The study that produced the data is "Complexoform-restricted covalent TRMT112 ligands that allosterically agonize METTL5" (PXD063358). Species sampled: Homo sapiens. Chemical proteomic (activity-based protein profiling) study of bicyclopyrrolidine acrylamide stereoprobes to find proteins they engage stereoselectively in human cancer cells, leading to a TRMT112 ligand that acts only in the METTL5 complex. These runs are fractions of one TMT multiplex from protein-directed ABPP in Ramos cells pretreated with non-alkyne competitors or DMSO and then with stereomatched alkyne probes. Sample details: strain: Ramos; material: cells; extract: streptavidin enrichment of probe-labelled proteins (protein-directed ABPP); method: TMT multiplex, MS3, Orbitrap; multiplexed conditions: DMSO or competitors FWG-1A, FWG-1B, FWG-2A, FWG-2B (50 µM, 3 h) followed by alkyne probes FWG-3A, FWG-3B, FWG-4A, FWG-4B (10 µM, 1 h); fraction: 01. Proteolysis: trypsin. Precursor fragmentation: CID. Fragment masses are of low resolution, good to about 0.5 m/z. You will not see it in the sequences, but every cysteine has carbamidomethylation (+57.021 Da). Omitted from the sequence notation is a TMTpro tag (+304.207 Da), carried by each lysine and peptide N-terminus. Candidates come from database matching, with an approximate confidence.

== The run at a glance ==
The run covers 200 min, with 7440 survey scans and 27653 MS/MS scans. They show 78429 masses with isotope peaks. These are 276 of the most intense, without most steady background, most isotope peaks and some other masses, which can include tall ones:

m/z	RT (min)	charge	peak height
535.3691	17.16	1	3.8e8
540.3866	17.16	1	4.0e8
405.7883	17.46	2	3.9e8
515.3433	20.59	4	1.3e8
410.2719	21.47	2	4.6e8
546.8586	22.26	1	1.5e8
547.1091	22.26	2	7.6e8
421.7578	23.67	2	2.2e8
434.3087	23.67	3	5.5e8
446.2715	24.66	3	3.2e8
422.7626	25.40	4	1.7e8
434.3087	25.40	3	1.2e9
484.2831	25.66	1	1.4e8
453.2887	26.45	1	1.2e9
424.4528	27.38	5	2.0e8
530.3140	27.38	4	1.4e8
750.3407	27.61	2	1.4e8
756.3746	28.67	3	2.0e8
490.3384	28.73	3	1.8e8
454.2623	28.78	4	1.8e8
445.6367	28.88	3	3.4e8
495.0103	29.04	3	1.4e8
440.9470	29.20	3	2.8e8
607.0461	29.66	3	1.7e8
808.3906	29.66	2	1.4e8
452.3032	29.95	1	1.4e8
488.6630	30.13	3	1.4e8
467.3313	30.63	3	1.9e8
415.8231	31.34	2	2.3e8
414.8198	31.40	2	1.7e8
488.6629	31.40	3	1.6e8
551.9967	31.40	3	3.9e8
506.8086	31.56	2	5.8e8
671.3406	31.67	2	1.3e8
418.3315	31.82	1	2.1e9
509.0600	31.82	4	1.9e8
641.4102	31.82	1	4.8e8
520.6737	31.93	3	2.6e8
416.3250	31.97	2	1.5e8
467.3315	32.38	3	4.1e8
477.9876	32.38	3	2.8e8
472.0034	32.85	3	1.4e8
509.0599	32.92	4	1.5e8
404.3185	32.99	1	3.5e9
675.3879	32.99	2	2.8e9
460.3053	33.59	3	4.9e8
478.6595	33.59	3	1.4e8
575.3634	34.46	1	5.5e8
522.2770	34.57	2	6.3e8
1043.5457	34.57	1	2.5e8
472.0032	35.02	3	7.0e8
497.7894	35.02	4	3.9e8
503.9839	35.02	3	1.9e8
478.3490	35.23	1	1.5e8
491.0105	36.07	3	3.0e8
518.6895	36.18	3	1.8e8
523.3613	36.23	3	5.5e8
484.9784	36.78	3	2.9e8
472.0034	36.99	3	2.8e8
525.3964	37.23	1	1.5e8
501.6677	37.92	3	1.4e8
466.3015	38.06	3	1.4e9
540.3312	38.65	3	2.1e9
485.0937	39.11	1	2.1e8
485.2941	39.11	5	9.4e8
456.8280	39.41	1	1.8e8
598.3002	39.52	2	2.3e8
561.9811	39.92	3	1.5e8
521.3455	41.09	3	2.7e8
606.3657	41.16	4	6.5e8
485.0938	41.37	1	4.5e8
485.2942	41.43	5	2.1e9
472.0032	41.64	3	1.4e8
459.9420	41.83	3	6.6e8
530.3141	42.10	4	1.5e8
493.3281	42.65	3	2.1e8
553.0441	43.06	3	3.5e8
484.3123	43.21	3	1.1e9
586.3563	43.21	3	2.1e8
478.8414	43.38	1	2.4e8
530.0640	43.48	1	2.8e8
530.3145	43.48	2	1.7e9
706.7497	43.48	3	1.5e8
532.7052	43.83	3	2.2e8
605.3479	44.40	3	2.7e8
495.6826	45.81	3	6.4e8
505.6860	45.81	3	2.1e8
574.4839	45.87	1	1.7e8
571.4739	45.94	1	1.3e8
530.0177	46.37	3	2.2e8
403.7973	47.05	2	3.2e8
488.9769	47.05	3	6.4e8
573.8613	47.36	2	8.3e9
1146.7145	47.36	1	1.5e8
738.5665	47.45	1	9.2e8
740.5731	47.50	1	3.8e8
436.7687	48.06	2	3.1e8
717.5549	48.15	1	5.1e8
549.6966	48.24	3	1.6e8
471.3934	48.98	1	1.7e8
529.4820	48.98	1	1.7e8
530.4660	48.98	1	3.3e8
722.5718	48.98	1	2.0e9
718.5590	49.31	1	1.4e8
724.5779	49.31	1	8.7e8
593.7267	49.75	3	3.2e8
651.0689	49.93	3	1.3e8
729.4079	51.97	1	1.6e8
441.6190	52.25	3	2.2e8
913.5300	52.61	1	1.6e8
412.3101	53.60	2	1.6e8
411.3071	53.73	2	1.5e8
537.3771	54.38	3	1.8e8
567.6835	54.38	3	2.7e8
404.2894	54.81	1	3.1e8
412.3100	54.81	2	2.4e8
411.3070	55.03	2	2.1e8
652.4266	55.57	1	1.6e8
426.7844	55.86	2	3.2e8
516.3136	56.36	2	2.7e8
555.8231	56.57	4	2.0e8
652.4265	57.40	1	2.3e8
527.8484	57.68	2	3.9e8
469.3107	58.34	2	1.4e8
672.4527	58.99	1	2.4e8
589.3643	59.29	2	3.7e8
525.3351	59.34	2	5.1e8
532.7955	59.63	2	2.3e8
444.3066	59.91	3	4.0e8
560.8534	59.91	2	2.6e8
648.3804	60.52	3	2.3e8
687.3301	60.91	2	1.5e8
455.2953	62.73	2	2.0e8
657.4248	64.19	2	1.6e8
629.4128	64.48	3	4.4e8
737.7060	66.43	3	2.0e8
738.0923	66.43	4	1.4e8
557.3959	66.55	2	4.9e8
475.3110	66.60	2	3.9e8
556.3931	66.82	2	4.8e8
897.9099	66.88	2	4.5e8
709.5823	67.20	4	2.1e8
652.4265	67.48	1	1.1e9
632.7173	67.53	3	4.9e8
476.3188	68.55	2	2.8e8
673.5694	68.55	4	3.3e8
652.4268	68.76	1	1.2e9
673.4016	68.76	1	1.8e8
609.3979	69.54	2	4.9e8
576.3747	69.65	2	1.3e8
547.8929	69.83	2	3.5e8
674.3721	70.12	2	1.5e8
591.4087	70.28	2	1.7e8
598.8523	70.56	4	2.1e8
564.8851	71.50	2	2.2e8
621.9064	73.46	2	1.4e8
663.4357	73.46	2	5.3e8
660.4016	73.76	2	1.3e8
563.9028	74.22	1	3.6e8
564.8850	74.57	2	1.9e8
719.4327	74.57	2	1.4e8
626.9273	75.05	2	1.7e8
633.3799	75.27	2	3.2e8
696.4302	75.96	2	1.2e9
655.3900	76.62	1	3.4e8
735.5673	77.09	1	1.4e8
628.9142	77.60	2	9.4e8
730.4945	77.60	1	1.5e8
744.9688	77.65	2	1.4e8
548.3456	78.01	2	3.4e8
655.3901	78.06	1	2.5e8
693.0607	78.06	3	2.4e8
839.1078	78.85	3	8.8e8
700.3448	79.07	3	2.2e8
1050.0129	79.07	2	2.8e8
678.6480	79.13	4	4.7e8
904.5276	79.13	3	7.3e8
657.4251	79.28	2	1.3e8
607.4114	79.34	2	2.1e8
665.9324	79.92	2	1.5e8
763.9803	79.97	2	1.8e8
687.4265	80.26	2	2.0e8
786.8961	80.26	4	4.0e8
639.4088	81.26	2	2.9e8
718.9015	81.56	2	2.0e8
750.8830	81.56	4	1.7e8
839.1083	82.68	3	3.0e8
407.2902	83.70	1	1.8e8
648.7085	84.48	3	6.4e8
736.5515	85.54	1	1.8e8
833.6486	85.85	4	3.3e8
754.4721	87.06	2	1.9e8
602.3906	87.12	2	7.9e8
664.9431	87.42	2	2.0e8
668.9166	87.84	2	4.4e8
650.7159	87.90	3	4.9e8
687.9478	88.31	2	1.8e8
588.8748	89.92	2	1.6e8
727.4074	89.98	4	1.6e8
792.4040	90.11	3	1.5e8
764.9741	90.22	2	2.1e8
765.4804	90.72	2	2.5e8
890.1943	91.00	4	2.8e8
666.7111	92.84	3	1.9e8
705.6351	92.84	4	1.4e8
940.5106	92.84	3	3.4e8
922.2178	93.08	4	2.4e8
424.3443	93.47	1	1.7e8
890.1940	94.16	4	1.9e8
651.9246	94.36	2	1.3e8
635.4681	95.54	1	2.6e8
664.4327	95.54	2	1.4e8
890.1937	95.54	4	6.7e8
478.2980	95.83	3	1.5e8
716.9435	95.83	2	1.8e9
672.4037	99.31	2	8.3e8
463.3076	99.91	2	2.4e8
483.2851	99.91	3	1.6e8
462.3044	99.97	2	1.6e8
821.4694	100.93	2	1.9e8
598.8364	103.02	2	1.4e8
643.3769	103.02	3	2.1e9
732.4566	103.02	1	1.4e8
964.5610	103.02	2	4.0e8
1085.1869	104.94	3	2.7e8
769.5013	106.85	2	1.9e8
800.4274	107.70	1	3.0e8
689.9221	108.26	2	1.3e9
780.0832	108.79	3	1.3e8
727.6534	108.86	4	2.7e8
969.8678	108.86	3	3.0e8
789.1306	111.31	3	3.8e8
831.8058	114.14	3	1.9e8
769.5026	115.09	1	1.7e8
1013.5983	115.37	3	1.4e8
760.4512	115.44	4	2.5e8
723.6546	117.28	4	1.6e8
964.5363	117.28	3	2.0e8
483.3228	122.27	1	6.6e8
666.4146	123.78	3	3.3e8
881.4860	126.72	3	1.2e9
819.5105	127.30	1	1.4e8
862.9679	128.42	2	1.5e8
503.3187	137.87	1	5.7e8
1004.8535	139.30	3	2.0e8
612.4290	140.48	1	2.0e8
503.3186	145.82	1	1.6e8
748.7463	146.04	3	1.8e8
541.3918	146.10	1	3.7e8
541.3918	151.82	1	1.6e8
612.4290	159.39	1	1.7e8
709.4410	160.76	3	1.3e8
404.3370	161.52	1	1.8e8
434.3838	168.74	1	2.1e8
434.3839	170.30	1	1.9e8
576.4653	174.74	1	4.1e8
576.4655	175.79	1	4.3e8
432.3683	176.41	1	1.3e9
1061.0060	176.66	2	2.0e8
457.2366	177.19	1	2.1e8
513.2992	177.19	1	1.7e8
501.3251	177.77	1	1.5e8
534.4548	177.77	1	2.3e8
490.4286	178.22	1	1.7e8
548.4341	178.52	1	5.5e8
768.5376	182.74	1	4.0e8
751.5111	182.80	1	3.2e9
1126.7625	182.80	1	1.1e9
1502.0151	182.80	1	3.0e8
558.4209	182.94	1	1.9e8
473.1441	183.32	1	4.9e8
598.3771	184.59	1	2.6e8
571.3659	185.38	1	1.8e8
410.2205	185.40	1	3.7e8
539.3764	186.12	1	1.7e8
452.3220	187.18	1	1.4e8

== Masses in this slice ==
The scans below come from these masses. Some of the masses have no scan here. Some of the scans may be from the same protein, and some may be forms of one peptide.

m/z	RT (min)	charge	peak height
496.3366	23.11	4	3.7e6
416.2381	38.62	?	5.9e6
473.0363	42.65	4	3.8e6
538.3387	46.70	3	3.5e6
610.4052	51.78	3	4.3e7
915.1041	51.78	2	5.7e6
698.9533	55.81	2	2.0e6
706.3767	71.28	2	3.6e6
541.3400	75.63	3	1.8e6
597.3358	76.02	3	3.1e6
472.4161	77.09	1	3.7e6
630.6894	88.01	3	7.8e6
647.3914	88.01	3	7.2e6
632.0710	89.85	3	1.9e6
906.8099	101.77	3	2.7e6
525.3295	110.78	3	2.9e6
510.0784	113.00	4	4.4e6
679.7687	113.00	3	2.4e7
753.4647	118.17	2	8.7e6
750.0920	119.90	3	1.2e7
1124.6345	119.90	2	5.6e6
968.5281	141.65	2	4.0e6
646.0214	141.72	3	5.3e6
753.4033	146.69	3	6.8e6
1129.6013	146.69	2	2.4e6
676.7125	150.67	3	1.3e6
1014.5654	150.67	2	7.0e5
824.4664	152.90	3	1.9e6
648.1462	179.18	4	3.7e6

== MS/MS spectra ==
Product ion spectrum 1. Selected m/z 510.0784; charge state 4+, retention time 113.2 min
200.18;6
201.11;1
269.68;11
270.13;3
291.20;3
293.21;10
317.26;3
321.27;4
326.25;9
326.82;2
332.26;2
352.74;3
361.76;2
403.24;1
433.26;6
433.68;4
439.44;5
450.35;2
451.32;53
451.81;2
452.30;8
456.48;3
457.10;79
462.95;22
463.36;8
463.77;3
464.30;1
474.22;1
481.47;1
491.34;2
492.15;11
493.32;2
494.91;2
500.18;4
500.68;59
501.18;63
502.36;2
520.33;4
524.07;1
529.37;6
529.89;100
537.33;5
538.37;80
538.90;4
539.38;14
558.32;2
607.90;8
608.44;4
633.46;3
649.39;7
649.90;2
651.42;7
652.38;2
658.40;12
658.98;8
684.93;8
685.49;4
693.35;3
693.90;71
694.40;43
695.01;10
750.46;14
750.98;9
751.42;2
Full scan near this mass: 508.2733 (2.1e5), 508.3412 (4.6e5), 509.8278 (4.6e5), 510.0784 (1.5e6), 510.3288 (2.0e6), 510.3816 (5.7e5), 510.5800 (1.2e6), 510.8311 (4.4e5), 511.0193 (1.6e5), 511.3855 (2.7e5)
Match: IRVESLLVTAISK
Assignment confidence: very high
Assigned peaks:
* 451.32 = y1 +K
* 538.37 = y2 +S
* 269.68 = y2++
* 651.42 = y3 +I
* 326.25 = y3++
* 607.90 = b8++
* 658.40 = b9++ +T
* 693.90 = b10++ +A
* 750.46 = b11++ +I
* 520.33 = y2-H2O
* 633.46 = y3-H2O
* 652.38 = y3 13C

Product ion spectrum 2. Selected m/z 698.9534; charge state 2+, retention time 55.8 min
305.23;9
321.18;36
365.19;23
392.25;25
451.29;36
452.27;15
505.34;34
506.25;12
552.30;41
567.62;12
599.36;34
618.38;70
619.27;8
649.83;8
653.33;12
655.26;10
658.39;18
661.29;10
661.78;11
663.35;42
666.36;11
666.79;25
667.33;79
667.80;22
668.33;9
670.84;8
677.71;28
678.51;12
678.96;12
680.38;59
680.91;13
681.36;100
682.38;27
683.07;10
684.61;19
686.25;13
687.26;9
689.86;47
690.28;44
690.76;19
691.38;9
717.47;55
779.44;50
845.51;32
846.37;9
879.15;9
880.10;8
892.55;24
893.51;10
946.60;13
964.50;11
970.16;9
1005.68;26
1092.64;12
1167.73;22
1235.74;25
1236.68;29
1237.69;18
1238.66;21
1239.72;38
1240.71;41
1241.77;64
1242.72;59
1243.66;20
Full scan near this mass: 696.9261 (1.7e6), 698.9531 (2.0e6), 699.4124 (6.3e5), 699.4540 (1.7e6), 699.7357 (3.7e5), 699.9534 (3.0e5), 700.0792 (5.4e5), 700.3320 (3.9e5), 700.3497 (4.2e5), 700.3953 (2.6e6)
Match: SLLVQTK
Assignment confidence: very high
Assigned peaks:
* 451.29 = y1 +K
* 552.30 = y2 +T
* 680.38 = y3 +Q
* 779.44 = y4 +V
* 892.55 = y5 +L
* 1005.68 = y6 +L
* 392.25 = b1 +S
* 505.34 = b2 +L
* 618.38 = b3 +L
* 717.47 = b4 +V
* 845.51 = b5 +Q
* 946.60 = b6 +T
* 663.35 = y3-NH3
* 689.86 = precursor-H2O++
* 452.27 = y1 13C
* 506.25 = b2 13C
* 619.27 = b3 13C
* 846.37 = b5 13C
* 893.51 = y5 13C

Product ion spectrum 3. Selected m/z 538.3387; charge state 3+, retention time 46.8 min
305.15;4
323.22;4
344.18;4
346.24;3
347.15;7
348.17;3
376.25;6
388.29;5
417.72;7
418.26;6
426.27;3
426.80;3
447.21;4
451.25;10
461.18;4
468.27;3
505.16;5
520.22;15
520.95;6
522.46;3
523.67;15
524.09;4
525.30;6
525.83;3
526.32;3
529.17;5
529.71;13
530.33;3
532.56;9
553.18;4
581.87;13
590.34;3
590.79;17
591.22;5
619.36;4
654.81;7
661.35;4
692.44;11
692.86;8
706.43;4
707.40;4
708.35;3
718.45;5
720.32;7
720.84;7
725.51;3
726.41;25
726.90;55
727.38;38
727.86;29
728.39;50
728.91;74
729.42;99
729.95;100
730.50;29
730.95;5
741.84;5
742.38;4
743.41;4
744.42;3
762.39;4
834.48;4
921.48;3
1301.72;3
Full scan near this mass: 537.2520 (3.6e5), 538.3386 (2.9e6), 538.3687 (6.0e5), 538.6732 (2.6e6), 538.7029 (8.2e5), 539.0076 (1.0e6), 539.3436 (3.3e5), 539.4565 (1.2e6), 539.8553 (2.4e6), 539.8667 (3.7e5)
Match: AATITPFRK
Assignment confidence: high
Assigned peaks:
* 451.25 = y1 +K
* 426.27 = y4++ +PFR
* 619.36 = y8++
* 376.25 = b1 +A
* 447.21 = b2 +A
* 661.35 = b4 +TI
* 762.39 = b5 +T
* 581.87 = b8++ +PFR
* 520.22 = a3
* 532.56 = precursor-H2O+++

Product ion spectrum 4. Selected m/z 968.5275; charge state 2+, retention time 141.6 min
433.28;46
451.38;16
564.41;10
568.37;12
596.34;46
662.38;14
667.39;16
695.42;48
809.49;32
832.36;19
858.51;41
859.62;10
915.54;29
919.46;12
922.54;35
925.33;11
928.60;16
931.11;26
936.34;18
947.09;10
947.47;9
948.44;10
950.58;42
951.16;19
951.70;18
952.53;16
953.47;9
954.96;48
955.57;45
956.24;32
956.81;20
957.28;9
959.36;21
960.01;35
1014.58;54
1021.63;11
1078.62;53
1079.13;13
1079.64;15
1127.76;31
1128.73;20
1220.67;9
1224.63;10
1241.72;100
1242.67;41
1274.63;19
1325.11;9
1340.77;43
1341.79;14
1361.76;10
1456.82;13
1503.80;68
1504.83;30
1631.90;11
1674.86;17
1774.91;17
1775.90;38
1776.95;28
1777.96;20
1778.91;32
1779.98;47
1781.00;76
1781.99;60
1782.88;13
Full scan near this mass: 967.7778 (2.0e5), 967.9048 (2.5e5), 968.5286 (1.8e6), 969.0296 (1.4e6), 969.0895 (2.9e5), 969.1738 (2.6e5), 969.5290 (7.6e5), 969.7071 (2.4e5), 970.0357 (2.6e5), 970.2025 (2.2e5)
Match: QYVYGVLFSLAESR
Assignment confidence: very high
Assigned peaks:
* 662.38 = y6
* 809.49 = y7 +F
* 922.54 = y8 +L
* 1021.63 = y9 +V
* 1078.62 = y10 +G
* 1241.72 = y11 +Y
* 1340.77 = y12 +V
* 1503.80 = y13 +Y
* 433.28 = b1 +Q
* 596.34 = b2 +Y
* 695.42 = b3 +V
* 858.51 = b4 +Y
* 915.54 = b5 +G
* 1014.58 = b6 +V
* 1127.76 = b7 +L
* 1274.63 = b8 +F
* 1361.76 = b9 +S
* 1674.86 = b12 +LAE
* 1224.63 = y11-NH3
* 1456.82 = b10-H2O
* 568.37 = a2
* 667.39 = a3
* 960.01 = precursor-H2O++
* 859.62 = b4 13C
* 1128.73 = b7 13C
* 1242.67 = y11 13C
* 1341.79 = y12 13C
* 1504.83 = y13 13C

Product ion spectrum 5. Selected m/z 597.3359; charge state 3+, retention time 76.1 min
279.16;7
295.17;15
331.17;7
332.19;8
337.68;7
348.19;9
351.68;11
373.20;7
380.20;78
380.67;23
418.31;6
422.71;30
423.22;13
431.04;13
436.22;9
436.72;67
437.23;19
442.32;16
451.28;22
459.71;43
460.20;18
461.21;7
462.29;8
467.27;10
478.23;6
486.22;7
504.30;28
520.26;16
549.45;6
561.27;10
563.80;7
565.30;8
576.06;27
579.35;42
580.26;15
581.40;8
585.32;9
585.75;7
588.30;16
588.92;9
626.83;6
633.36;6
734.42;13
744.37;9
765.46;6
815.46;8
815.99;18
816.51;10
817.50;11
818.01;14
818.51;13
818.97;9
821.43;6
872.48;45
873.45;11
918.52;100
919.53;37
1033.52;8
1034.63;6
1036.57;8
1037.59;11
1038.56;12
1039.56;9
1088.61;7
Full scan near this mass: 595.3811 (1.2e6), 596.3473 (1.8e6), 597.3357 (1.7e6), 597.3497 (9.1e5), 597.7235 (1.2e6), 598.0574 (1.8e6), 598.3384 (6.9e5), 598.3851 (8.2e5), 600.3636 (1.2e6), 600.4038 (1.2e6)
Match: HM[Oxidation]LGLPSTLFTPR
Assignment confidence: very high
Assigned peaks:
* 373.20 = y3 +TPR
* 520.26 = y4 +F
* 633.36 = y5 +L
* 734.42 = y6 +T
* 821.43 = y7 +S
* 918.52 = y8 +P
* 459.71 = y8++
* 1088.61 = y10 +GL
* 442.32 = b1 +H
* 295.17 = b2++ +M[Oxidation]
* 351.68 = b3++ +L
* 380.20 = b4++ +G
* 872.48 = b5 +L
* 436.72 = b5++
* 579.35 = b8++ +PST
* 1038.56 = b7-H2O
* 626.83 = b9-H2O++
* 561.27 = a2
* 873.45 = b5 13C
* 919.53 = y8 13C
* 1039.56 = b7-H2O 13C

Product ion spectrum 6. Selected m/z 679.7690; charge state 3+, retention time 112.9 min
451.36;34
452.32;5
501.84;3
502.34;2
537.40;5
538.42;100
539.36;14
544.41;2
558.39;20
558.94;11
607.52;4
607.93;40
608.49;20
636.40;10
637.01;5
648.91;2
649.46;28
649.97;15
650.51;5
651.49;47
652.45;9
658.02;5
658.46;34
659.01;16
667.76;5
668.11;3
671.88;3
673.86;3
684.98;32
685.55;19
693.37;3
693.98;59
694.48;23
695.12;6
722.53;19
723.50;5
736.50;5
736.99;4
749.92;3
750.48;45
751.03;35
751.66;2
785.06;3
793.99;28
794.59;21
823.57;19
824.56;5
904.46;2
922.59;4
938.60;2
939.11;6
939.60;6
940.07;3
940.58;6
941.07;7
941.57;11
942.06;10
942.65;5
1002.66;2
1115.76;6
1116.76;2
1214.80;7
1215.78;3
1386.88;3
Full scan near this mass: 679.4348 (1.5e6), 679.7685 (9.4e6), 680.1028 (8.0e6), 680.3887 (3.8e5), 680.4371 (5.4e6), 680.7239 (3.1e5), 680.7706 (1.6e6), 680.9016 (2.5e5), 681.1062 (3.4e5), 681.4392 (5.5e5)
The same neutral mass as scan 1, in a different charge state and at about the same time. The peaks in common include scan 1's b8++, b9++, b10++, b11++, y1, y2 and y3.
Match: IRVESLLVTAISK
Assignment confidence: very high
Assigned peaks:
* 451.36 = y1 +K
* 538.42 = y2 +S
* 651.49 = y3 +I
* 722.53 = y4 +A
* 823.57 = y5 +T
* 922.59 = y6 +V
* 1002.66 = b6
* 501.84 = b6++
* 1115.76 = b7 +L
* 558.39 = b7++
* 1214.80 = b8 +V
* 607.93 = b8++
* 658.46 = b9++ +T
* 1386.88 = b10 +A
* 693.98 = b10++
* 750.48 = b11++ +I
* 793.99 = b12++ +S
* 649.46 = b9-H2O++
* 684.98 = b10-H2O++
* 785.06 = b12-H2O++
* 452.32 = y1 13C
* 539.36 = y2 13C
* 652.45 = y3 13C
* 824.56 = y5 13C
* 1116.76 = b7 13C
* 1215.78 = b8 13C

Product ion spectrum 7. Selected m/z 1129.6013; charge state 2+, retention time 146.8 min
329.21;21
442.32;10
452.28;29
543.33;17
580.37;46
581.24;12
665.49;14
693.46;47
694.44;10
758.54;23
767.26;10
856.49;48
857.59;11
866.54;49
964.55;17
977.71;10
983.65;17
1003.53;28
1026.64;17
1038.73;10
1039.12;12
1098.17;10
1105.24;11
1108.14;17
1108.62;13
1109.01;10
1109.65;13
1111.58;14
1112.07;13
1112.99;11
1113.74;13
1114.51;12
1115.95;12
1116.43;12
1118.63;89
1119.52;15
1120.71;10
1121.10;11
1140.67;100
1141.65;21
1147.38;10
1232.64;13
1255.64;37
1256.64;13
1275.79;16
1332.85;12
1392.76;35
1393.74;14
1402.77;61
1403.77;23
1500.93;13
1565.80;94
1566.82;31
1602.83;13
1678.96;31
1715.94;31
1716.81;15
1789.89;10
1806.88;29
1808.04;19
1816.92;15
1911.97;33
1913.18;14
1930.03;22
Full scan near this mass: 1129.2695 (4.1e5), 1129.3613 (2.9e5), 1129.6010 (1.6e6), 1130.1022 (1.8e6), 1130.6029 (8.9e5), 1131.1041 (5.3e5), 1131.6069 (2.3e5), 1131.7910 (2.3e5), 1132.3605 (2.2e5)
Match: FQIYFDNCPLLTIPGR
Assignment confidence: very high
Assigned peaks:
* 329.21 = y3 +PGR
* 442.32 = y4 +I
* 543.33 = y5 +T
* 866.54 = y8 +PLL
* 1026.64 = y9 +C
* 1140.67 = y10 +N
* 1255.64 = y11 +D
* 1402.77 = y12 +F
* 1565.80 = y13 +Y
* 1678.96 = y14 +I
* 1806.88 = y15 +Q
* 452.28 = b1 +F
* 580.37 = b2 +Q
* 693.46 = b3 +I
* 856.49 = b4 +Y
* 1003.53 = b5 +F
* 1118.63 = b6 +D
* 1232.64 = b7 +N
* 1392.76 = b8 +C
* 1602.83 = b10 +PL
* 1715.94 = b11 +L
* 1816.92 = b12 +T
* 1930.03 = b13 +I
* 1789.89 = y15-NH3
* 1911.97 = b13-H2O
* 665.49 = a3
* 581.24 = b2 13C
* 694.44 = b3 13C
* 857.59 = b4 13C
* 1119.52 = b6 13C
* 1141.65 = y10 13C
* 1256.64 = y11 13C
* 1393.74 = b8 13C
* 1403.77 = y12 13C
* 1566.82 = y13 13C
* 1716.81 = b11 13C
* 1808.04 = y15 13C

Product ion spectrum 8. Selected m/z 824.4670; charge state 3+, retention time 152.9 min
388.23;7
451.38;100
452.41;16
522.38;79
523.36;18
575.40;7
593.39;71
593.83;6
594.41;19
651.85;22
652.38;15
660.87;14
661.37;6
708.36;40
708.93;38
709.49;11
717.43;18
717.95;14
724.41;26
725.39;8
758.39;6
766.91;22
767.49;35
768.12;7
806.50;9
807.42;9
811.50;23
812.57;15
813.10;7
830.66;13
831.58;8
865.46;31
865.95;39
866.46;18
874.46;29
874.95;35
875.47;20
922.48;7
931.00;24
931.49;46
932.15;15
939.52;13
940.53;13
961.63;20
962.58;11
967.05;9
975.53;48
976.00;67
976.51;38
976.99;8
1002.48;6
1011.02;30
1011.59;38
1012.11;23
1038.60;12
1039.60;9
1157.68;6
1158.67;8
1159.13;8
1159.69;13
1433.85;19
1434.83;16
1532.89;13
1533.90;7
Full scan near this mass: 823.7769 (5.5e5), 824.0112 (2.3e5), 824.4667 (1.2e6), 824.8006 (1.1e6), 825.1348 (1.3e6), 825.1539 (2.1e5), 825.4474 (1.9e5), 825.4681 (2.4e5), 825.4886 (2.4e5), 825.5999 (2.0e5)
Match: ALDLLMGSNTIVQSMAAK
Assignment confidence: very high
Assigned peaks:
* 451.38 = y1 +K
* 522.38 = y2 +A
* 593.39 = y3 +A
* 724.41 = y4 +M
* 811.50 = y5 +S
* 939.52 = y6 +Q
* 1038.60 = y7 +V
* 830.66 = b5
* 961.63 = b6 +M
* 660.87 = b10++
* 1433.85 = b11 +I
* 1532.89 = b12 +V
* 766.91 = b12++
* 874.95 = b14++ +QS
* 976.00 = b16++ +MA
* 1011.02 = b17++ +A
* 575.40 = y3-H2O
* 922.48 = y6-NH3
* 651.85 = b10-H2O++
* 708.36 = b11-H2O++
* 865.46 = b14-H2O++
* 931.00 = b15-H2O++
* 717.43 = b4 or b11++
* 452.41 = y1 13C
* 523.36 = y2 13C
* 725.39 = y4 13C
* 831.58 = b5 13C
* 962.58 = b6 13C
* 1039.60 = y7 13C
* 1434.83 = b11 13C
* 1533.90 = b12 13C

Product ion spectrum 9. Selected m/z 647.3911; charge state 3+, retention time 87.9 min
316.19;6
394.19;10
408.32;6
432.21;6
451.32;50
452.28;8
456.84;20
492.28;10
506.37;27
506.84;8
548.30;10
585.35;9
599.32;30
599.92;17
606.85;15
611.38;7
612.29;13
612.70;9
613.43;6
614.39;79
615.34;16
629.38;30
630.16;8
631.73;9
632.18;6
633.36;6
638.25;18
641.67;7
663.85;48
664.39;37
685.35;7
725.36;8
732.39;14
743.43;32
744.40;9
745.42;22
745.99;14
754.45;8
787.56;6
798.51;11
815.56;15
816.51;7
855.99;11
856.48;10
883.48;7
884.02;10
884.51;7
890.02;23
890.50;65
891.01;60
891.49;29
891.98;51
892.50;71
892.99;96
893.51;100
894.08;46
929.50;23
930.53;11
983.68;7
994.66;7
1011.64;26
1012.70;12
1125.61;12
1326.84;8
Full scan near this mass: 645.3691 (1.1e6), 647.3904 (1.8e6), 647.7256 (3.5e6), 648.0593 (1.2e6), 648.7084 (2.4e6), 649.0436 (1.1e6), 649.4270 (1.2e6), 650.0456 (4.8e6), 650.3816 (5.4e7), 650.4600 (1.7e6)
Match: RLQLPVWEYK
Assignment confidence: very high
Assigned peaks:
* 451.32 = y1 +K
* 614.39 = y2 +Y
* 743.43 = y3 +E
* 929.50 = y4 +W
* 1125.61 = y6 +PV
* 815.56 = b4
* 408.32 = b4++
* 456.84 = b5++ +P
* 1011.64 = b6 +V
* 506.37 = b6++
* 599.32 = b7++ +W
* 1326.84 = b8 +E
* 663.85 = b8++
* 745.42 = b9++ +Y
* 725.36 = y3-H2O
* 685.35 = b3-NH3
* 798.51 = b4-NH3
* 994.66 = b6-NH3
* 787.56 = a4
* 641.67 = precursor-H2O+++
* 452.28 = y1 13C
* 615.34 = y2 13C
* 744.40 = y3 13C
* 816.51 = b4 13C
* 930.53 = y4 13C
* 1012.70 = b6 13C

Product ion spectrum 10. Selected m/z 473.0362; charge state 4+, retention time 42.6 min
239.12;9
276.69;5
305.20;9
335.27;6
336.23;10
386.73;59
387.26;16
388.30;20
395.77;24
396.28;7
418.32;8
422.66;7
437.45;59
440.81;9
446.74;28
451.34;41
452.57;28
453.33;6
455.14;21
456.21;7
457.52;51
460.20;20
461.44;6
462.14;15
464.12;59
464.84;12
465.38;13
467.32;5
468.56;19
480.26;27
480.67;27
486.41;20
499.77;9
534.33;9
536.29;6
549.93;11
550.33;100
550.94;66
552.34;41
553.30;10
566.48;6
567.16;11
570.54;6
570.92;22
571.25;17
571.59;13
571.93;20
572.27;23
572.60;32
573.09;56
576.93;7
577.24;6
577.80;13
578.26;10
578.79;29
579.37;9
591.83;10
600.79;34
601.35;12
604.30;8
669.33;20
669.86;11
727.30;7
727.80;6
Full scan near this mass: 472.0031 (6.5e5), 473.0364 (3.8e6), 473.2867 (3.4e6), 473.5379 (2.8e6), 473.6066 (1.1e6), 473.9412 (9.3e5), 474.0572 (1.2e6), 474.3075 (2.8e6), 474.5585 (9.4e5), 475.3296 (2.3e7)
Match: LWLRPETHTK
Assignment confidence: very high
Assigned peaks:
* 451.34 = y1 +K
* 552.34 = y2 +T
* 276.69 = y2++
* 460.20 = y5++ +ETH
* 418.32 = b1 +L
* 604.30 = b2 +W
* 437.45 = b4++ +LR
* 550.33 = b6++ +PE
* 600.79 = b7++ +T
* 669.33 = b8++ +H
* 534.33 = y2-H2O
* 553.30 = y2 13C

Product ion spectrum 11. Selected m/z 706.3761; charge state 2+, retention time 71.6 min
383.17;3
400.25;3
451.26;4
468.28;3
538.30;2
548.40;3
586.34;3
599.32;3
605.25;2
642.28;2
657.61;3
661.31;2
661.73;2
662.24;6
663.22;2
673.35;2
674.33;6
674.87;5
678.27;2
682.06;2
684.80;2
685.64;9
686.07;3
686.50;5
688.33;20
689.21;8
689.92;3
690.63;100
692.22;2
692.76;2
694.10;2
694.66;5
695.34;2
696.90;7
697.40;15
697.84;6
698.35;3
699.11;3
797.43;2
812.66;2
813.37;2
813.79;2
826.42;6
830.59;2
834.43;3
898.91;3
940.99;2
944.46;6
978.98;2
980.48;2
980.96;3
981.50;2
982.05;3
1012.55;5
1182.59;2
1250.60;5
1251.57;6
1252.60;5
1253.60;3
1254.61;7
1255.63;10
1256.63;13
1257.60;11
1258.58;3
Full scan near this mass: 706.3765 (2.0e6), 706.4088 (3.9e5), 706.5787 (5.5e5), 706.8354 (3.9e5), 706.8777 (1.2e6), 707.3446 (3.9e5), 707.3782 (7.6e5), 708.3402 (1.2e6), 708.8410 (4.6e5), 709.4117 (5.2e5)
Match: YMVQWPGAR
Assignment confidence: moderate
Assigned peaks:
* 400.25 = y4
* 586.34 = y5 +W
* 813.37 = y7 +VQ
* 944.46 = y8 +M
* 468.28 = b1 +Y
* 599.32 = b2 +M
* 826.42 = b4 +VQ
* 1012.55 = b5 +W
* 383.17 = y4-NH3
* 697.40 = precursor-H2O++

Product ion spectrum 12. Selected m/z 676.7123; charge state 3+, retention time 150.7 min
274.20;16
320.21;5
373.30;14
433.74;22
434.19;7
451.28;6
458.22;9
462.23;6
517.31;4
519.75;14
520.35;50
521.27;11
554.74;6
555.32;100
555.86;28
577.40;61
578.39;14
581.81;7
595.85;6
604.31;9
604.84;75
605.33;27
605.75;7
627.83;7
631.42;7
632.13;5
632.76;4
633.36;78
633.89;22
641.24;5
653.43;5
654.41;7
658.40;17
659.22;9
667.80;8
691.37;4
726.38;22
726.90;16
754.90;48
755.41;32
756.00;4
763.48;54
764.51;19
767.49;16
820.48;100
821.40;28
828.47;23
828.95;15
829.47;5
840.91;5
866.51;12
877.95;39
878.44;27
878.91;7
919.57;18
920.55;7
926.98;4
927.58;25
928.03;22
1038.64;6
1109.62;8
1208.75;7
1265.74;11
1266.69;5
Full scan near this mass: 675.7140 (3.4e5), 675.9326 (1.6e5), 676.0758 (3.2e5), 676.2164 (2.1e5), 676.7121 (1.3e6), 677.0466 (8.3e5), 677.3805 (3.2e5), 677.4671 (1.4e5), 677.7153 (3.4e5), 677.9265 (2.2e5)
Match: TFTIVGDAVGWGFVVR
Assignment confidence: very high
Assigned peaks:
* 274.20 = y2 +VR
* 373.30 = y3 +V
* 520.35 = y4 +F
* 577.40 = y5 +G
* 763.48 = y6 +W
* 820.48 = y7 +G
* 919.57 = y8 +V
* 581.81 = y11++ +GDA
* 631.42 = y12++ +V
* 654.41 = b3 +TFT
* 767.49 = b4 +I
* 866.51 = b5 +V
* 1038.64 = b7 +GD
* 1109.62 = b8 +A
* 555.32 = b8++
* 1208.75 = b9 +V
* 604.84 = b9++
* 1265.74 = b10 +G
* 633.36 = b10++
* 726.38 = b11++ +W
* 754.90 = b12++ +G
* 828.47 = b13++ +F
* 877.95 = b14++ +V
* 927.58 = b15++ +V
* 595.85 = b9-H2O++
* 521.27 = y4 13C
* 578.39 = y5 13C
* 764.51 = y6 13C
* 821.40 = y7 13C
* 920.55 = y8 13C
* 1266.69 = b10 13C

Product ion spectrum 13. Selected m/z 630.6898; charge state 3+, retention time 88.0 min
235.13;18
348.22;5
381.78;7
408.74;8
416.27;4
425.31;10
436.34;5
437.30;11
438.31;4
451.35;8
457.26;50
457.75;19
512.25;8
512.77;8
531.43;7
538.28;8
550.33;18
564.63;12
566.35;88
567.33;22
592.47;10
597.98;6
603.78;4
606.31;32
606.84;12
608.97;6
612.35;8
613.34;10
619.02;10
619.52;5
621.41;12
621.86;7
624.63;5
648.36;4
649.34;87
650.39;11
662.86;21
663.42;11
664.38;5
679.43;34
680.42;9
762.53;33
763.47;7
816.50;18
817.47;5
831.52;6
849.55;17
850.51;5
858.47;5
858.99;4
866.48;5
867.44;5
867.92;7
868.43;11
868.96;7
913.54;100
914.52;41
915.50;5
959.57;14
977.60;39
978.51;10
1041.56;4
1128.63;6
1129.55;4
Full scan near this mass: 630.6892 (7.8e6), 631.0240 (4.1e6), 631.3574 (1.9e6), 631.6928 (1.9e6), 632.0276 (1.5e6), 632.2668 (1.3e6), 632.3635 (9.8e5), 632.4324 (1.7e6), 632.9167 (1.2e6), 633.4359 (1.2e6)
Match: TSGVLSQPHLPFFR
Assignment confidence: very high
Assigned peaks:
* 235.13 = y3++ +FFR
* 566.35 = y4 +P
* 679.43 = y5 +L
* 816.50 = y6 +H
* 913.54 = y7 +P
* 457.26 = y7++
* 1041.56 = y8 +Q
* 1128.63 = y9 +S
* 550.33 = b3 +TSG
* 649.34 = b4 +V
* 762.53 = b5 +L
* 849.55 = b6 +S
* 425.31 = b6++
* 977.60 = b7 +Q
* 538.28 = b8++ +P
* 606.31 = b9++ +H
* 662.86 = b10++ +L
* 858.47 = b13++ +PFF
* 451.35 = y3-H2O
* 612.35 = y10-H2O++
* 831.52 = b6-H2O
* 959.57 = b7-H2O
* 408.74 = y6++ or y10-H2O+++
* 621.41 = y10++ or a4
* 567.33 = y4 13C
* 650.39 = b4 13C
* 680.42 = y5 13C
* 763.47 = b5 13C
* 817.47 = y6 13C
* 850.51 = b6 13C
* 914.52 = y7 13C
* 978.51 = b7 13C
* 1129.55 = y9 13C

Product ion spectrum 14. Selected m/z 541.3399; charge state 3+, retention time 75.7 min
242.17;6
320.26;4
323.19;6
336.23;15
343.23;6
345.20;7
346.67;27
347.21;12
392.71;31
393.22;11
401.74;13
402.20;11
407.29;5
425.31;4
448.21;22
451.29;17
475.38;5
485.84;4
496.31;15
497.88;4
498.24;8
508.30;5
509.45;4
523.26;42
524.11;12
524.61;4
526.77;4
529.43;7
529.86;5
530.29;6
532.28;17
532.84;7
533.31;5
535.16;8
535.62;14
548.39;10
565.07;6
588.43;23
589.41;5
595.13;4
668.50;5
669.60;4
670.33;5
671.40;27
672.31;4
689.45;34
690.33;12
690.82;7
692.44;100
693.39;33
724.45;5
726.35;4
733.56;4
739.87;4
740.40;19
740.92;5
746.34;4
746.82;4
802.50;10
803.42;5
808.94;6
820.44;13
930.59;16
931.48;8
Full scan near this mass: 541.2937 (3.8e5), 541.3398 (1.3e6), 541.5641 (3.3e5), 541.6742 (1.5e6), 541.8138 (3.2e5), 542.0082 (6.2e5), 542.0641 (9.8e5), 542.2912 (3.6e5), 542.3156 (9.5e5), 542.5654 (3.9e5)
Match: IGITLQPVALHR
Assignment confidence: very high
Assigned peaks:
* 425.31 = y3 +LHR
* 496.31 = y4 +A
* 692.44 = y6 +PV
* 346.67 = y6++
* 820.44 = y7 +Q
* 475.38 = b2 +IG
* 588.43 = b3 +I
* 689.45 = b4 +T
* 802.50 = b5 +L
* 930.59 = b6 +Q
* 724.45 = b11++
* 407.29 = y3-H2O
* 671.40 = b4-H2O
* 401.74 = b5++ or y7-H2O++
* 535.62 = precursor-H2O+++
* 589.41 = b3 13C
* 672.31 = b4-H2O 13C
* 690.33 = b4 13C
* 693.39 = y6 13C
* 931.48 = b6 13C

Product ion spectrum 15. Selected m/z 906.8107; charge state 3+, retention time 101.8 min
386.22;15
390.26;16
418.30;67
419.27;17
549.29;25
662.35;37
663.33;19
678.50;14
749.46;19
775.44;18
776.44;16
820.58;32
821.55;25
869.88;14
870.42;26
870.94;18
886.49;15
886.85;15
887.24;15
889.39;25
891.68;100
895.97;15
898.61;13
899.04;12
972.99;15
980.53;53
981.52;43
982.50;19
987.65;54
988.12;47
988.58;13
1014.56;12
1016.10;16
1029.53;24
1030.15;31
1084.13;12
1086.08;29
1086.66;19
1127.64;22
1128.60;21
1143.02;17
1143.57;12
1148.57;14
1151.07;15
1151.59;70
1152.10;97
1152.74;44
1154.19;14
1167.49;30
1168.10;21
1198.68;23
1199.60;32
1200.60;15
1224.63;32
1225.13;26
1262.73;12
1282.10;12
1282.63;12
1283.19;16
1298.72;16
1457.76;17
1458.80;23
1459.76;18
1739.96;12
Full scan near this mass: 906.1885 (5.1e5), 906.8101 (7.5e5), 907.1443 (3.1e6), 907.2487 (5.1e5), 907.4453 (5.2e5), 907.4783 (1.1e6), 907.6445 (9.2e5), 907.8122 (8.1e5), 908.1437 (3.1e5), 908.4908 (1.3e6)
Match: IPYAACPAICVANTHLLYNPR
Assignment confidence: very high
Assigned peaks:
* 386.22 = y3 +NPR
* 549.29 = y4 +Y
* 662.35 = y5 +L
* 775.44 = y6 +L
* 1127.64 = y9 +NTH
* 1198.68 = y10 +A
* 1457.76 = y12 +CV
* 870.42 = y15++ +PAI
* 1151.07 = y20++
* 418.30 = b1 +I
* 678.50 = b3 +PY
* 749.46 = b4 +A
* 820.58 = b5 +A
* 980.53 = b6 +C
* 1148.57 = b8 +PA
* 1029.53 = b16++
* 1167.49 = b18++ +LY
* 1224.63 = b19++ +N
* 390.26 = a1
* 419.27 = b1 13C
* 663.33 = y5 13C

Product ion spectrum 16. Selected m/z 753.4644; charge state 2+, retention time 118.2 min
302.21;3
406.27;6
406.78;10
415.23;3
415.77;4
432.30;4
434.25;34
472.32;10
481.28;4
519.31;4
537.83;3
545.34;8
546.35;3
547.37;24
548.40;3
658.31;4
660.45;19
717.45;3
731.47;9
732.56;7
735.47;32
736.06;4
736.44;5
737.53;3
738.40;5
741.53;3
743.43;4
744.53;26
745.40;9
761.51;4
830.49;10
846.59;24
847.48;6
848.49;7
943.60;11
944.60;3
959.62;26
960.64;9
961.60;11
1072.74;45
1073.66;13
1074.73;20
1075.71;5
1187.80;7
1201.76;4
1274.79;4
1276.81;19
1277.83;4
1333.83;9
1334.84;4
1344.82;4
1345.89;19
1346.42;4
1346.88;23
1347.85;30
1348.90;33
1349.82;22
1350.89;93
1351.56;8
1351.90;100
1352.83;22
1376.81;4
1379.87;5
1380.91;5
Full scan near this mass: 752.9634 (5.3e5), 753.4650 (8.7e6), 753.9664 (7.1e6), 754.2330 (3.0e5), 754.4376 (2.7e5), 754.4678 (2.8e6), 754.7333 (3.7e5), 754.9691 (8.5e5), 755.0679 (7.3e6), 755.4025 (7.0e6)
Match: EIITSILLSGR
Assignment confidence: very high
Assigned peaks:
* 432.30 = y4
* 545.34 = y5 +L
* 846.59 = y8 +TSI
* 959.62 = y9 +I
* 1072.74 = y10 +I
* 434.25 = b1 +E
* 547.37 = b2 +I
* 660.45 = b3 +I
* 761.51 = b4 +T
* 848.49 = b5 +S
* 961.60 = b6 +I
* 1074.73 = b7 +L
* 1187.80 = b8 +L
* 1274.79 = b9 +S
* 302.21 = y3-NH3
* 415.23 = y4-NH3
* 743.43 = b4-H2O
* 830.49 = b5-H2O
* 943.60 = b6-H2O
* 406.27 = a1
* 519.31 = a2
* 744.53 = precursor-H2O++
* 546.35 = y5 13C
* 548.40 = b2 13C
* 847.48 = y8 13C
* 960.64 = y9 13C
* 1073.66 = y10 13C
* 1075.71 = b7 13C

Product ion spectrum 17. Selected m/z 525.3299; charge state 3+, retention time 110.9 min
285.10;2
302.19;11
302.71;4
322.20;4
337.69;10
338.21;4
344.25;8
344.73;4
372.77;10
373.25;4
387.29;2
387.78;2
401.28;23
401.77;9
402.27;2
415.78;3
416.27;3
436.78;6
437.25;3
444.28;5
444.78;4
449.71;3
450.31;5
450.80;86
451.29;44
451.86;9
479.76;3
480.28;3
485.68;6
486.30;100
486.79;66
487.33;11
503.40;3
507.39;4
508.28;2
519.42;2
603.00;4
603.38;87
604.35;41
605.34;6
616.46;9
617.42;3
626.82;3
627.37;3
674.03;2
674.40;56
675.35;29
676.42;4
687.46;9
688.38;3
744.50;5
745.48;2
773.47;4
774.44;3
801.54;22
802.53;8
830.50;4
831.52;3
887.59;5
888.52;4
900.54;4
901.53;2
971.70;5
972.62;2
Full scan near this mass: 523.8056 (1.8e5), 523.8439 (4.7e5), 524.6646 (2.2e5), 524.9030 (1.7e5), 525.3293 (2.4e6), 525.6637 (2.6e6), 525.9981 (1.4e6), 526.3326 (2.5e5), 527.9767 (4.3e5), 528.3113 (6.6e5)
Match: VVLAGGVAPALFR
Assignment confidence: very high
Assigned peaks:
* 322.20 = y2 +FR
* 603.38 = y5 +PAL
* 302.19 = y5++
* 674.40 = y6 +A
* 337.69 = y6++
* 773.47 = y7 +V
* 387.29 = y7++
* 830.50 = y8 +G
* 415.78 = y8++
* 887.59 = y9 +G
* 444.28 = y9++
* 479.76 = y10++ +A
* 503.40 = b2 +VV
* 616.46 = b3 +L
* 687.46 = b4 +A
* 744.50 = b5 +G
* 372.77 = b5++
* 801.54 = b6 +G
* 401.28 = b6++
* 900.54 = b7 +V
* 450.80 = b7++
* 971.70 = b8 +A
* 486.30 = b8++
* 604.35 = y5 13C
* 617.42 = b3 13C
* 675.35 = y6 13C
* 688.38 = b4 13C
* 745.48 = b5 13C
* 802.53 = b6 13C
* 831.52 = y8 13C
* 901.53 = b7 13C
* 972.62 = b8 13C

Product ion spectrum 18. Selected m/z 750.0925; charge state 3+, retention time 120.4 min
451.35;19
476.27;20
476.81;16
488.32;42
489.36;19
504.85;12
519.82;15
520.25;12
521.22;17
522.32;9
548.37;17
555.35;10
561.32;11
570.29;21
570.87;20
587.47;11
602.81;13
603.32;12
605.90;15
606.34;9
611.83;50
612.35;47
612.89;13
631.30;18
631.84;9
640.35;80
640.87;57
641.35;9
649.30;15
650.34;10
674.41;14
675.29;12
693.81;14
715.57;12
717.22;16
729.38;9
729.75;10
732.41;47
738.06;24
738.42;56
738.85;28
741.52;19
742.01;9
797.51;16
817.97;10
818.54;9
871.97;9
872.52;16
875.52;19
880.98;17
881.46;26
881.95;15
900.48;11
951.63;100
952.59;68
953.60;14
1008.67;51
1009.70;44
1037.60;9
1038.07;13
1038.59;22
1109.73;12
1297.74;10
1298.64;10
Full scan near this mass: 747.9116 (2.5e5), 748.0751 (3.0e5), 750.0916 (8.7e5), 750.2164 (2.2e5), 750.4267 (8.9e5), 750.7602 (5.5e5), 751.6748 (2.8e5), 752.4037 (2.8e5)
Match: ALGGASGGYTTGPGPLVSLLR
Assignment confidence: very high
Assigned peaks:
* 488.32 = y4
* 587.47 = y5 +V
* 797.51 = y7 +PL
* 951.63 = y9 +PG
* 1008.67 = y10 +G
* 504.85 = y10++
* 1109.73 = y11 +T
* 555.35 = y11++
* 605.90 = y12++ +T
* 603.32 = b4
* 674.41 = b5 +A
* 818.54 = b7 +SG
* 875.52 = b8 +G
* 1038.59 = b9 +Y
* 570.29 = b10++ +T
* 1297.74 = b12 +TG
* 649.30 = b12++
* 881.46 = b17++
* 1038.07 = b20++ +SLL
* 561.32 = b10-H2O++
* 611.83 = b11-H2O++
* 640.35 = b12-H2O++
* 952.59 = y9 13C
* 1298.64 = b12 13C

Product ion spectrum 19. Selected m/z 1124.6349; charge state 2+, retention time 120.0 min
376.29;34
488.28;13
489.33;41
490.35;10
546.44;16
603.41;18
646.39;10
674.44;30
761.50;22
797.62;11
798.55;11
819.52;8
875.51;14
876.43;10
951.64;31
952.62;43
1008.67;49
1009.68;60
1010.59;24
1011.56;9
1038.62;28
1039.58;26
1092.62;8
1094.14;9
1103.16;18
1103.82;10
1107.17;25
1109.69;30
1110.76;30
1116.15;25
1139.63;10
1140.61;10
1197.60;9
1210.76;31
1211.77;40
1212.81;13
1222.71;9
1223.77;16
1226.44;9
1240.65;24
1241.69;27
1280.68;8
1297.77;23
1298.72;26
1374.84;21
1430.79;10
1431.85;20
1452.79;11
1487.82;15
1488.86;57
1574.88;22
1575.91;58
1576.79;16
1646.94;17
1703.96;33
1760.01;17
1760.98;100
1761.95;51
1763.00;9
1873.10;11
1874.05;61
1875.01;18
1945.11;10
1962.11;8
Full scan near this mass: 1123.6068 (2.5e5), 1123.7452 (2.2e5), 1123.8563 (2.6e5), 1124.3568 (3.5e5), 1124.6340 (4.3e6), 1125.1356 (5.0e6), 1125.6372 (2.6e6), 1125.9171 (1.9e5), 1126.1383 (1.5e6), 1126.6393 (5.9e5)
The same neutral mass as scan 18, in a different charge state and at about the same time. Recurring here: scan 18's b8, b9, b12, y4, y7, y9, y10 and y11.
Match: ALGGASGGYTTGPGPLVSLLR
Assignment confidence: very high
Assigned peaks:
* 488.28 = y4
* 797.62 = y7 +PLV
* 951.64 = y9 +PG
* 1008.67 = y10 +G
* 1109.69 = y11 +T
* 1210.76 = y12 +T
* 1430.79 = y14 +GY
* 1487.82 = y15 +G
* 1574.88 = y16 +S
* 1760.01 = y19 +GGA
* 1873.10 = y20 +L
* 376.29 = b1 +A
* 489.33 = b2 +L
* 546.44 = b3 +G
* 603.41 = b4 +G
* 674.44 = b5 +A
* 761.50 = b6 +S
* 875.51 = b8 +GG
* 1038.62 = b9 +Y
* 1139.63 = b10 +T
* 1240.65 = b11 +T
* 1297.77 = b12 +G
* 1760.98 = b17
* 1092.62 = y11-NH3
* 1222.71 = b11-H2O
* 646.39 = a5
* 490.35 = b2 13C
* 876.43 = b8 13C
* 1761.95 = b17 13C

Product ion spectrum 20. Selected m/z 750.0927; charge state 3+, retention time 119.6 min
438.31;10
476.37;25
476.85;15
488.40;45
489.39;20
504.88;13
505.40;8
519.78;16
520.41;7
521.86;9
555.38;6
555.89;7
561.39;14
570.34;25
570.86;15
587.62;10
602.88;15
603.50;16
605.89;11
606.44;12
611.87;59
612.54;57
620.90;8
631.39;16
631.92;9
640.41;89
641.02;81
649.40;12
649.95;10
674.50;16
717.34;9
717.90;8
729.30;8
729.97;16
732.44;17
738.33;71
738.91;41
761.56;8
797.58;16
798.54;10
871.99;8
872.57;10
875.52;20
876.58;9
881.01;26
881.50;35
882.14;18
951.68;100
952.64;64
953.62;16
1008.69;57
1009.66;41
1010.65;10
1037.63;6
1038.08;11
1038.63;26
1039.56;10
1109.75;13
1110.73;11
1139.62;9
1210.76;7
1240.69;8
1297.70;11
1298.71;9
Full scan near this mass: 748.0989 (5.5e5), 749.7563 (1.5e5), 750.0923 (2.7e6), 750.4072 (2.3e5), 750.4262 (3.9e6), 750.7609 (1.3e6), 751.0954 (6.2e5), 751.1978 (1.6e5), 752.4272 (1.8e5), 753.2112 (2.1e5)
Same precursor as scan 18. The peaks in common include scan 18's y4, y7, y9, y10, y10++, y11, y11++ and y12++.
Match: ALGGASGGYTTGPGPLVSLLR
Assignment confidence: very high
Assigned peaks:
* 488.40 = y4
* 797.58 = y7 +PLV
* 951.68 = y9 +PG
* 476.37 = y9++
* 1008.69 = y10 +G
* 504.88 = y10++
* 1109.75 = y11 +T
* 555.38 = y11++
* 1210.76 = y12 +T
* 605.89 = y12++
* 603.50 = b4
* 674.50 = b5 +A
* 761.56 = b6 +S
* 875.52 = b8 +GG
* 1038.63 = b9 +Y
* 1139.62 = b10 +T
* 1240.69 = b11 +T
* 620.90 = b11++
* 1297.70 = b12 +G
* 649.40 = b12++
* 1037.63 = b20++
* 561.39 = b10-H2O++
* 611.87 = b11-H2O++
* 640.41 = b12-H2O++
* 570.34 = b10++ or y5-NH3
* 798.54 = y7 13C
* 876.58 = b8 13C
* 952.64 = y9 13C
* 1009.66 = y10 13C
* 1039.56 = b9 13C
* 1110.73 = y11 13C
* 1298.71 = b12 13C

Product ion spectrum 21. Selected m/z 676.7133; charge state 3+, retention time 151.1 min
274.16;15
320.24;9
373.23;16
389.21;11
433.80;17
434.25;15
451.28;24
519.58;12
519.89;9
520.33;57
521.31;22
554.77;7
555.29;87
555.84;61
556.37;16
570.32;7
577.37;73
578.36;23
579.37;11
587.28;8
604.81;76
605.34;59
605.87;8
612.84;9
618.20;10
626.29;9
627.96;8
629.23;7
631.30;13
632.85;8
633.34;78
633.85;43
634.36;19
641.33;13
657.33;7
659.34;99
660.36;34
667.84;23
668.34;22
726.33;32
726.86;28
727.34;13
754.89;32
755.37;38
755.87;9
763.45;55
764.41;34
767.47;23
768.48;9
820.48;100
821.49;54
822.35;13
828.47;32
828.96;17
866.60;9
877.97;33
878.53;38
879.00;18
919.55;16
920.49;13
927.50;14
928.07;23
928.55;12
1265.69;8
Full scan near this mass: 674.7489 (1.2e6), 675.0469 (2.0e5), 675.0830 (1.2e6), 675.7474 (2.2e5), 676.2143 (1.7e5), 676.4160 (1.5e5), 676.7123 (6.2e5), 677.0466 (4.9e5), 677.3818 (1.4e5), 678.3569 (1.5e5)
The same precursor as scan 12 and at about the same time. The peaks in common include that scan's y2, y3, y4, y5, y6, y7, y8 and y12++.
Match: TFTIVGDAVGWGFVVR
Assignment confidence: very high
Assigned peaks:
* 274.16 = y2 +VR
* 373.23 = y3 +V
* 520.33 = y4 +F
* 577.37 = y5 +G
* 763.45 = y6 +W
* 820.48 = y7 +G
* 919.55 = y8 +V
* 631.30 = y12++
* 767.47 = b4
* 866.60 = b5 +V
* 433.80 = b5++
* 555.29 = b8++ +GDA
* 604.81 = b9++ +V
* 1265.69 = b10 +G
* 633.34 = b10++
* 726.33 = b11++ +W
* 755.37 = b12++ +G
* 828.47 = b13++ +F
* 877.97 = b14++ +V
* 927.50 = b15++ +V
* 521.31 = y4 13C
* 578.36 = y5 13C
* 764.41 = y6 13C
* 768.48 = b4 13C
* 821.49 = y7 13C

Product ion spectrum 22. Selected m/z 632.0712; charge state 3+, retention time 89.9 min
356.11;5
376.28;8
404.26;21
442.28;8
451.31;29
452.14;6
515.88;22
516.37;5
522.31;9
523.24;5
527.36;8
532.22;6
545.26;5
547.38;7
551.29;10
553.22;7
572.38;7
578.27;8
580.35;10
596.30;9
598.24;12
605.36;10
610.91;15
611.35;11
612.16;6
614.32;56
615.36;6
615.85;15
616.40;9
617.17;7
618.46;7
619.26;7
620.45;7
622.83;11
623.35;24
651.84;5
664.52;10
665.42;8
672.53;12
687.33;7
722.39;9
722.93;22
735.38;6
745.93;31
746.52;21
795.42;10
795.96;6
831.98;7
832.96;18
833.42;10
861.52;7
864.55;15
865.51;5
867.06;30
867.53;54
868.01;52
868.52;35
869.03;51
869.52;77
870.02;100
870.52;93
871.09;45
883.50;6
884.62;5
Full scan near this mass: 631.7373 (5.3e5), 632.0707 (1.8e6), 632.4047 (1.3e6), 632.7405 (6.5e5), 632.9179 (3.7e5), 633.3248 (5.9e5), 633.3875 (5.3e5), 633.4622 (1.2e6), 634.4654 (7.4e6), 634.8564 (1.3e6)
Match: VFLAEFKK
Assignment confidence: very high
Assigned peaks:
* 451.31 = y1 +K
* 883.50 = y2 +K
* 442.28 = y2++
* 515.88 = y3++ +F
* 580.35 = y4++ +E
* 615.85 = y5++ +A
* 672.53 = y6++ +L
* 745.93 = y7++ +F
* 404.26 = b1 +V
* 551.29 = b2 +F
* 664.52 = b3 +L
* 735.38 = b4 +A
* 864.55 = b5 +E
* 722.93 = b7++ +FK
* 376.28 = a1
* 452.14 = y1 13C

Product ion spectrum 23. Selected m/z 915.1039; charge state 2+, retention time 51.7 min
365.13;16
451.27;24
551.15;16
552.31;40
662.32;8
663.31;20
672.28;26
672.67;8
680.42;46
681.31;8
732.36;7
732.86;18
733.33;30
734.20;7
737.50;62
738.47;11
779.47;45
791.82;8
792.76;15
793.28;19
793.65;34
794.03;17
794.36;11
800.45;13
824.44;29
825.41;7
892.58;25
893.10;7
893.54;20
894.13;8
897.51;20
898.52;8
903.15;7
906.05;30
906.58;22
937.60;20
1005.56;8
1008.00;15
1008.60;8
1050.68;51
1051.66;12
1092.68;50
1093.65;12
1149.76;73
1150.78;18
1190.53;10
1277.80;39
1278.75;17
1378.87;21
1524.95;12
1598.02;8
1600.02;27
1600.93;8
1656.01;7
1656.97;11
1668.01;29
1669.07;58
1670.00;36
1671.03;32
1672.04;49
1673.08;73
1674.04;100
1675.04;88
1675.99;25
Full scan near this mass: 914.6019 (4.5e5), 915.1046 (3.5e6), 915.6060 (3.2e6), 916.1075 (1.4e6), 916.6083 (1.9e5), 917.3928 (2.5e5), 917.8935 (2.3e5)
Against scan 2, the neutral mass is about 432.30 Da heavier. Shared peaks include scan 2's y1, y2, y3, y4, y5 and y6. Shifted by that mass: that scan's b1 to 824.44 (b2 here), b2 to 937.60 (b3 here), b3 to 1050.68 (b4 here), b4 to 1149.76 (b5 here), b5 to 1277.80 (b6 here).
Match: KSLLVQTK
Assignment confidence: very high
Assigned peaks:
* 451.27 = y1 +K
* 552.31 = y2 +T
* 680.42 = y3 +Q
* 779.47 = y4 +V
* 892.58 = y5 +L
* 1005.56 = y6 +L
* 1092.68 = y7 +S
* 737.50 = b1 +K
* 824.44 = b2 +S
* 937.60 = b3 +L
* 1050.68 = b4 +L
* 1149.76 = b5 +V
* 1277.80 = b6 +Q
* 1378.87 = b7 +T
* 662.32 = y3-H2O
* 663.31 = y3-NH3
* 906.05 = precursor-H2O++
* 681.31 = y3 13C
* 738.47 = b1 13C
* 825.41 = b2 13C
* 1051.66 = b4 13C
* 1093.65 = y7 13C
* 1150.78 = b5 13C
* 1278.75 = b6 13C

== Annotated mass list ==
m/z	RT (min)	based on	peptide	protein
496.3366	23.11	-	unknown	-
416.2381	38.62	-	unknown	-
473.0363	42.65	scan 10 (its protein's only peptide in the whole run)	LWLRPETHTK	ZNF24 (rests on one peptide)
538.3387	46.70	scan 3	AATITPFRK	NNT
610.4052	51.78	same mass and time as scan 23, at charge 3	KSLLVQTK	RPL3
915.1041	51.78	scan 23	KSLLVQTK	RPL3
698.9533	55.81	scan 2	SLLVQTK	RPL3
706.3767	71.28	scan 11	YMVQWPGAR (uncertain)	FAM120A, if the peptide is right
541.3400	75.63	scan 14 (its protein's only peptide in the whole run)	IGITLQPVALHR	YEATS2 (rests on one peptide)
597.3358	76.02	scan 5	HM[Oxidation]LGLPSTLFTPR	MAP2K7
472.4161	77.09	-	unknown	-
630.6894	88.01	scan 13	TSGVLSQPHLPFFR	MAP2K7
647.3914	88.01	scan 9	RLQLPVWEYK	DHX15
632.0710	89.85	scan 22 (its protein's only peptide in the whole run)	VFLAEFKK	PRKCQ (rests on one peptide)
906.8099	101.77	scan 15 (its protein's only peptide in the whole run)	IPYAACPAICVANTHLLYNPR	ANGEL2 (rests on one peptide)
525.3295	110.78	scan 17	VVLAGGVAPALFR	FERMT3
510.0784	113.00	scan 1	IRVESLLVTAISK	DHX15
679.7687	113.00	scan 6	IRVESLLVTAISK	DHX15
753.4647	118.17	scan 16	EIITSILLSGR	PTK2B
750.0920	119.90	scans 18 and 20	ALGGASGGYTTGPGPLVSLLR	GCAT
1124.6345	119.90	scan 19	ALGGASGGYTTGPGPLVSLLR	GCAT
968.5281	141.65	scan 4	QYVYGVLFSLAESR	FAM120A
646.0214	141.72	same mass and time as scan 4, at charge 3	QYVYGVLFSLAESR	FAM120A
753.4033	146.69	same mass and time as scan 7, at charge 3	FQIYFDNCPLLTIPGR	DHX15
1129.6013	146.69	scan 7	FQIYFDNCPLLTIPGR	DHX15
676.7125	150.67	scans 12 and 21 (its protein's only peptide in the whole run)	TFTIVGDAVGWGFVVR	DEPTOR (rests on one peptide)
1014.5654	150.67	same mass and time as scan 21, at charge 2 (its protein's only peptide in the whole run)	TFTIVGDAVGWGFVVR	DEPTOR (rests on one peptide)
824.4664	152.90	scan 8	ALDLLMGSNTIVQSMAAK	GCAT
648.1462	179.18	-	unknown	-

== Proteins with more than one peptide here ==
- Scans 1, 6, 7 and 9: 3 peptides of ATP-dependent RNA helicase DHX15 (DHX15, O43143). These scans cover residues 134-143, 300-315 and 451-463 of its 795 residues.
- Scans 2 and 23: 2 peptides of Large ribosomal subunit protein uL3 (RPL3, P39023). These scans cover residues 349-356 of its 403 residues.
- Scans 5 and 13: 2 peptides of Dual specificity mitogen-activated protein kinase kinase 7 (MAP2K7, O14733). These scans cover residues 73-85 and 406-419 of its 419 residues.
- Scans 8, 18, 19 and 20: 2 peptides of 2-amino-3-ketobutyrate coenzyme A ligase, mitochondrial (GCAT, O75600). These scans cover residues 266-286 and 309-326 of its 419 residues.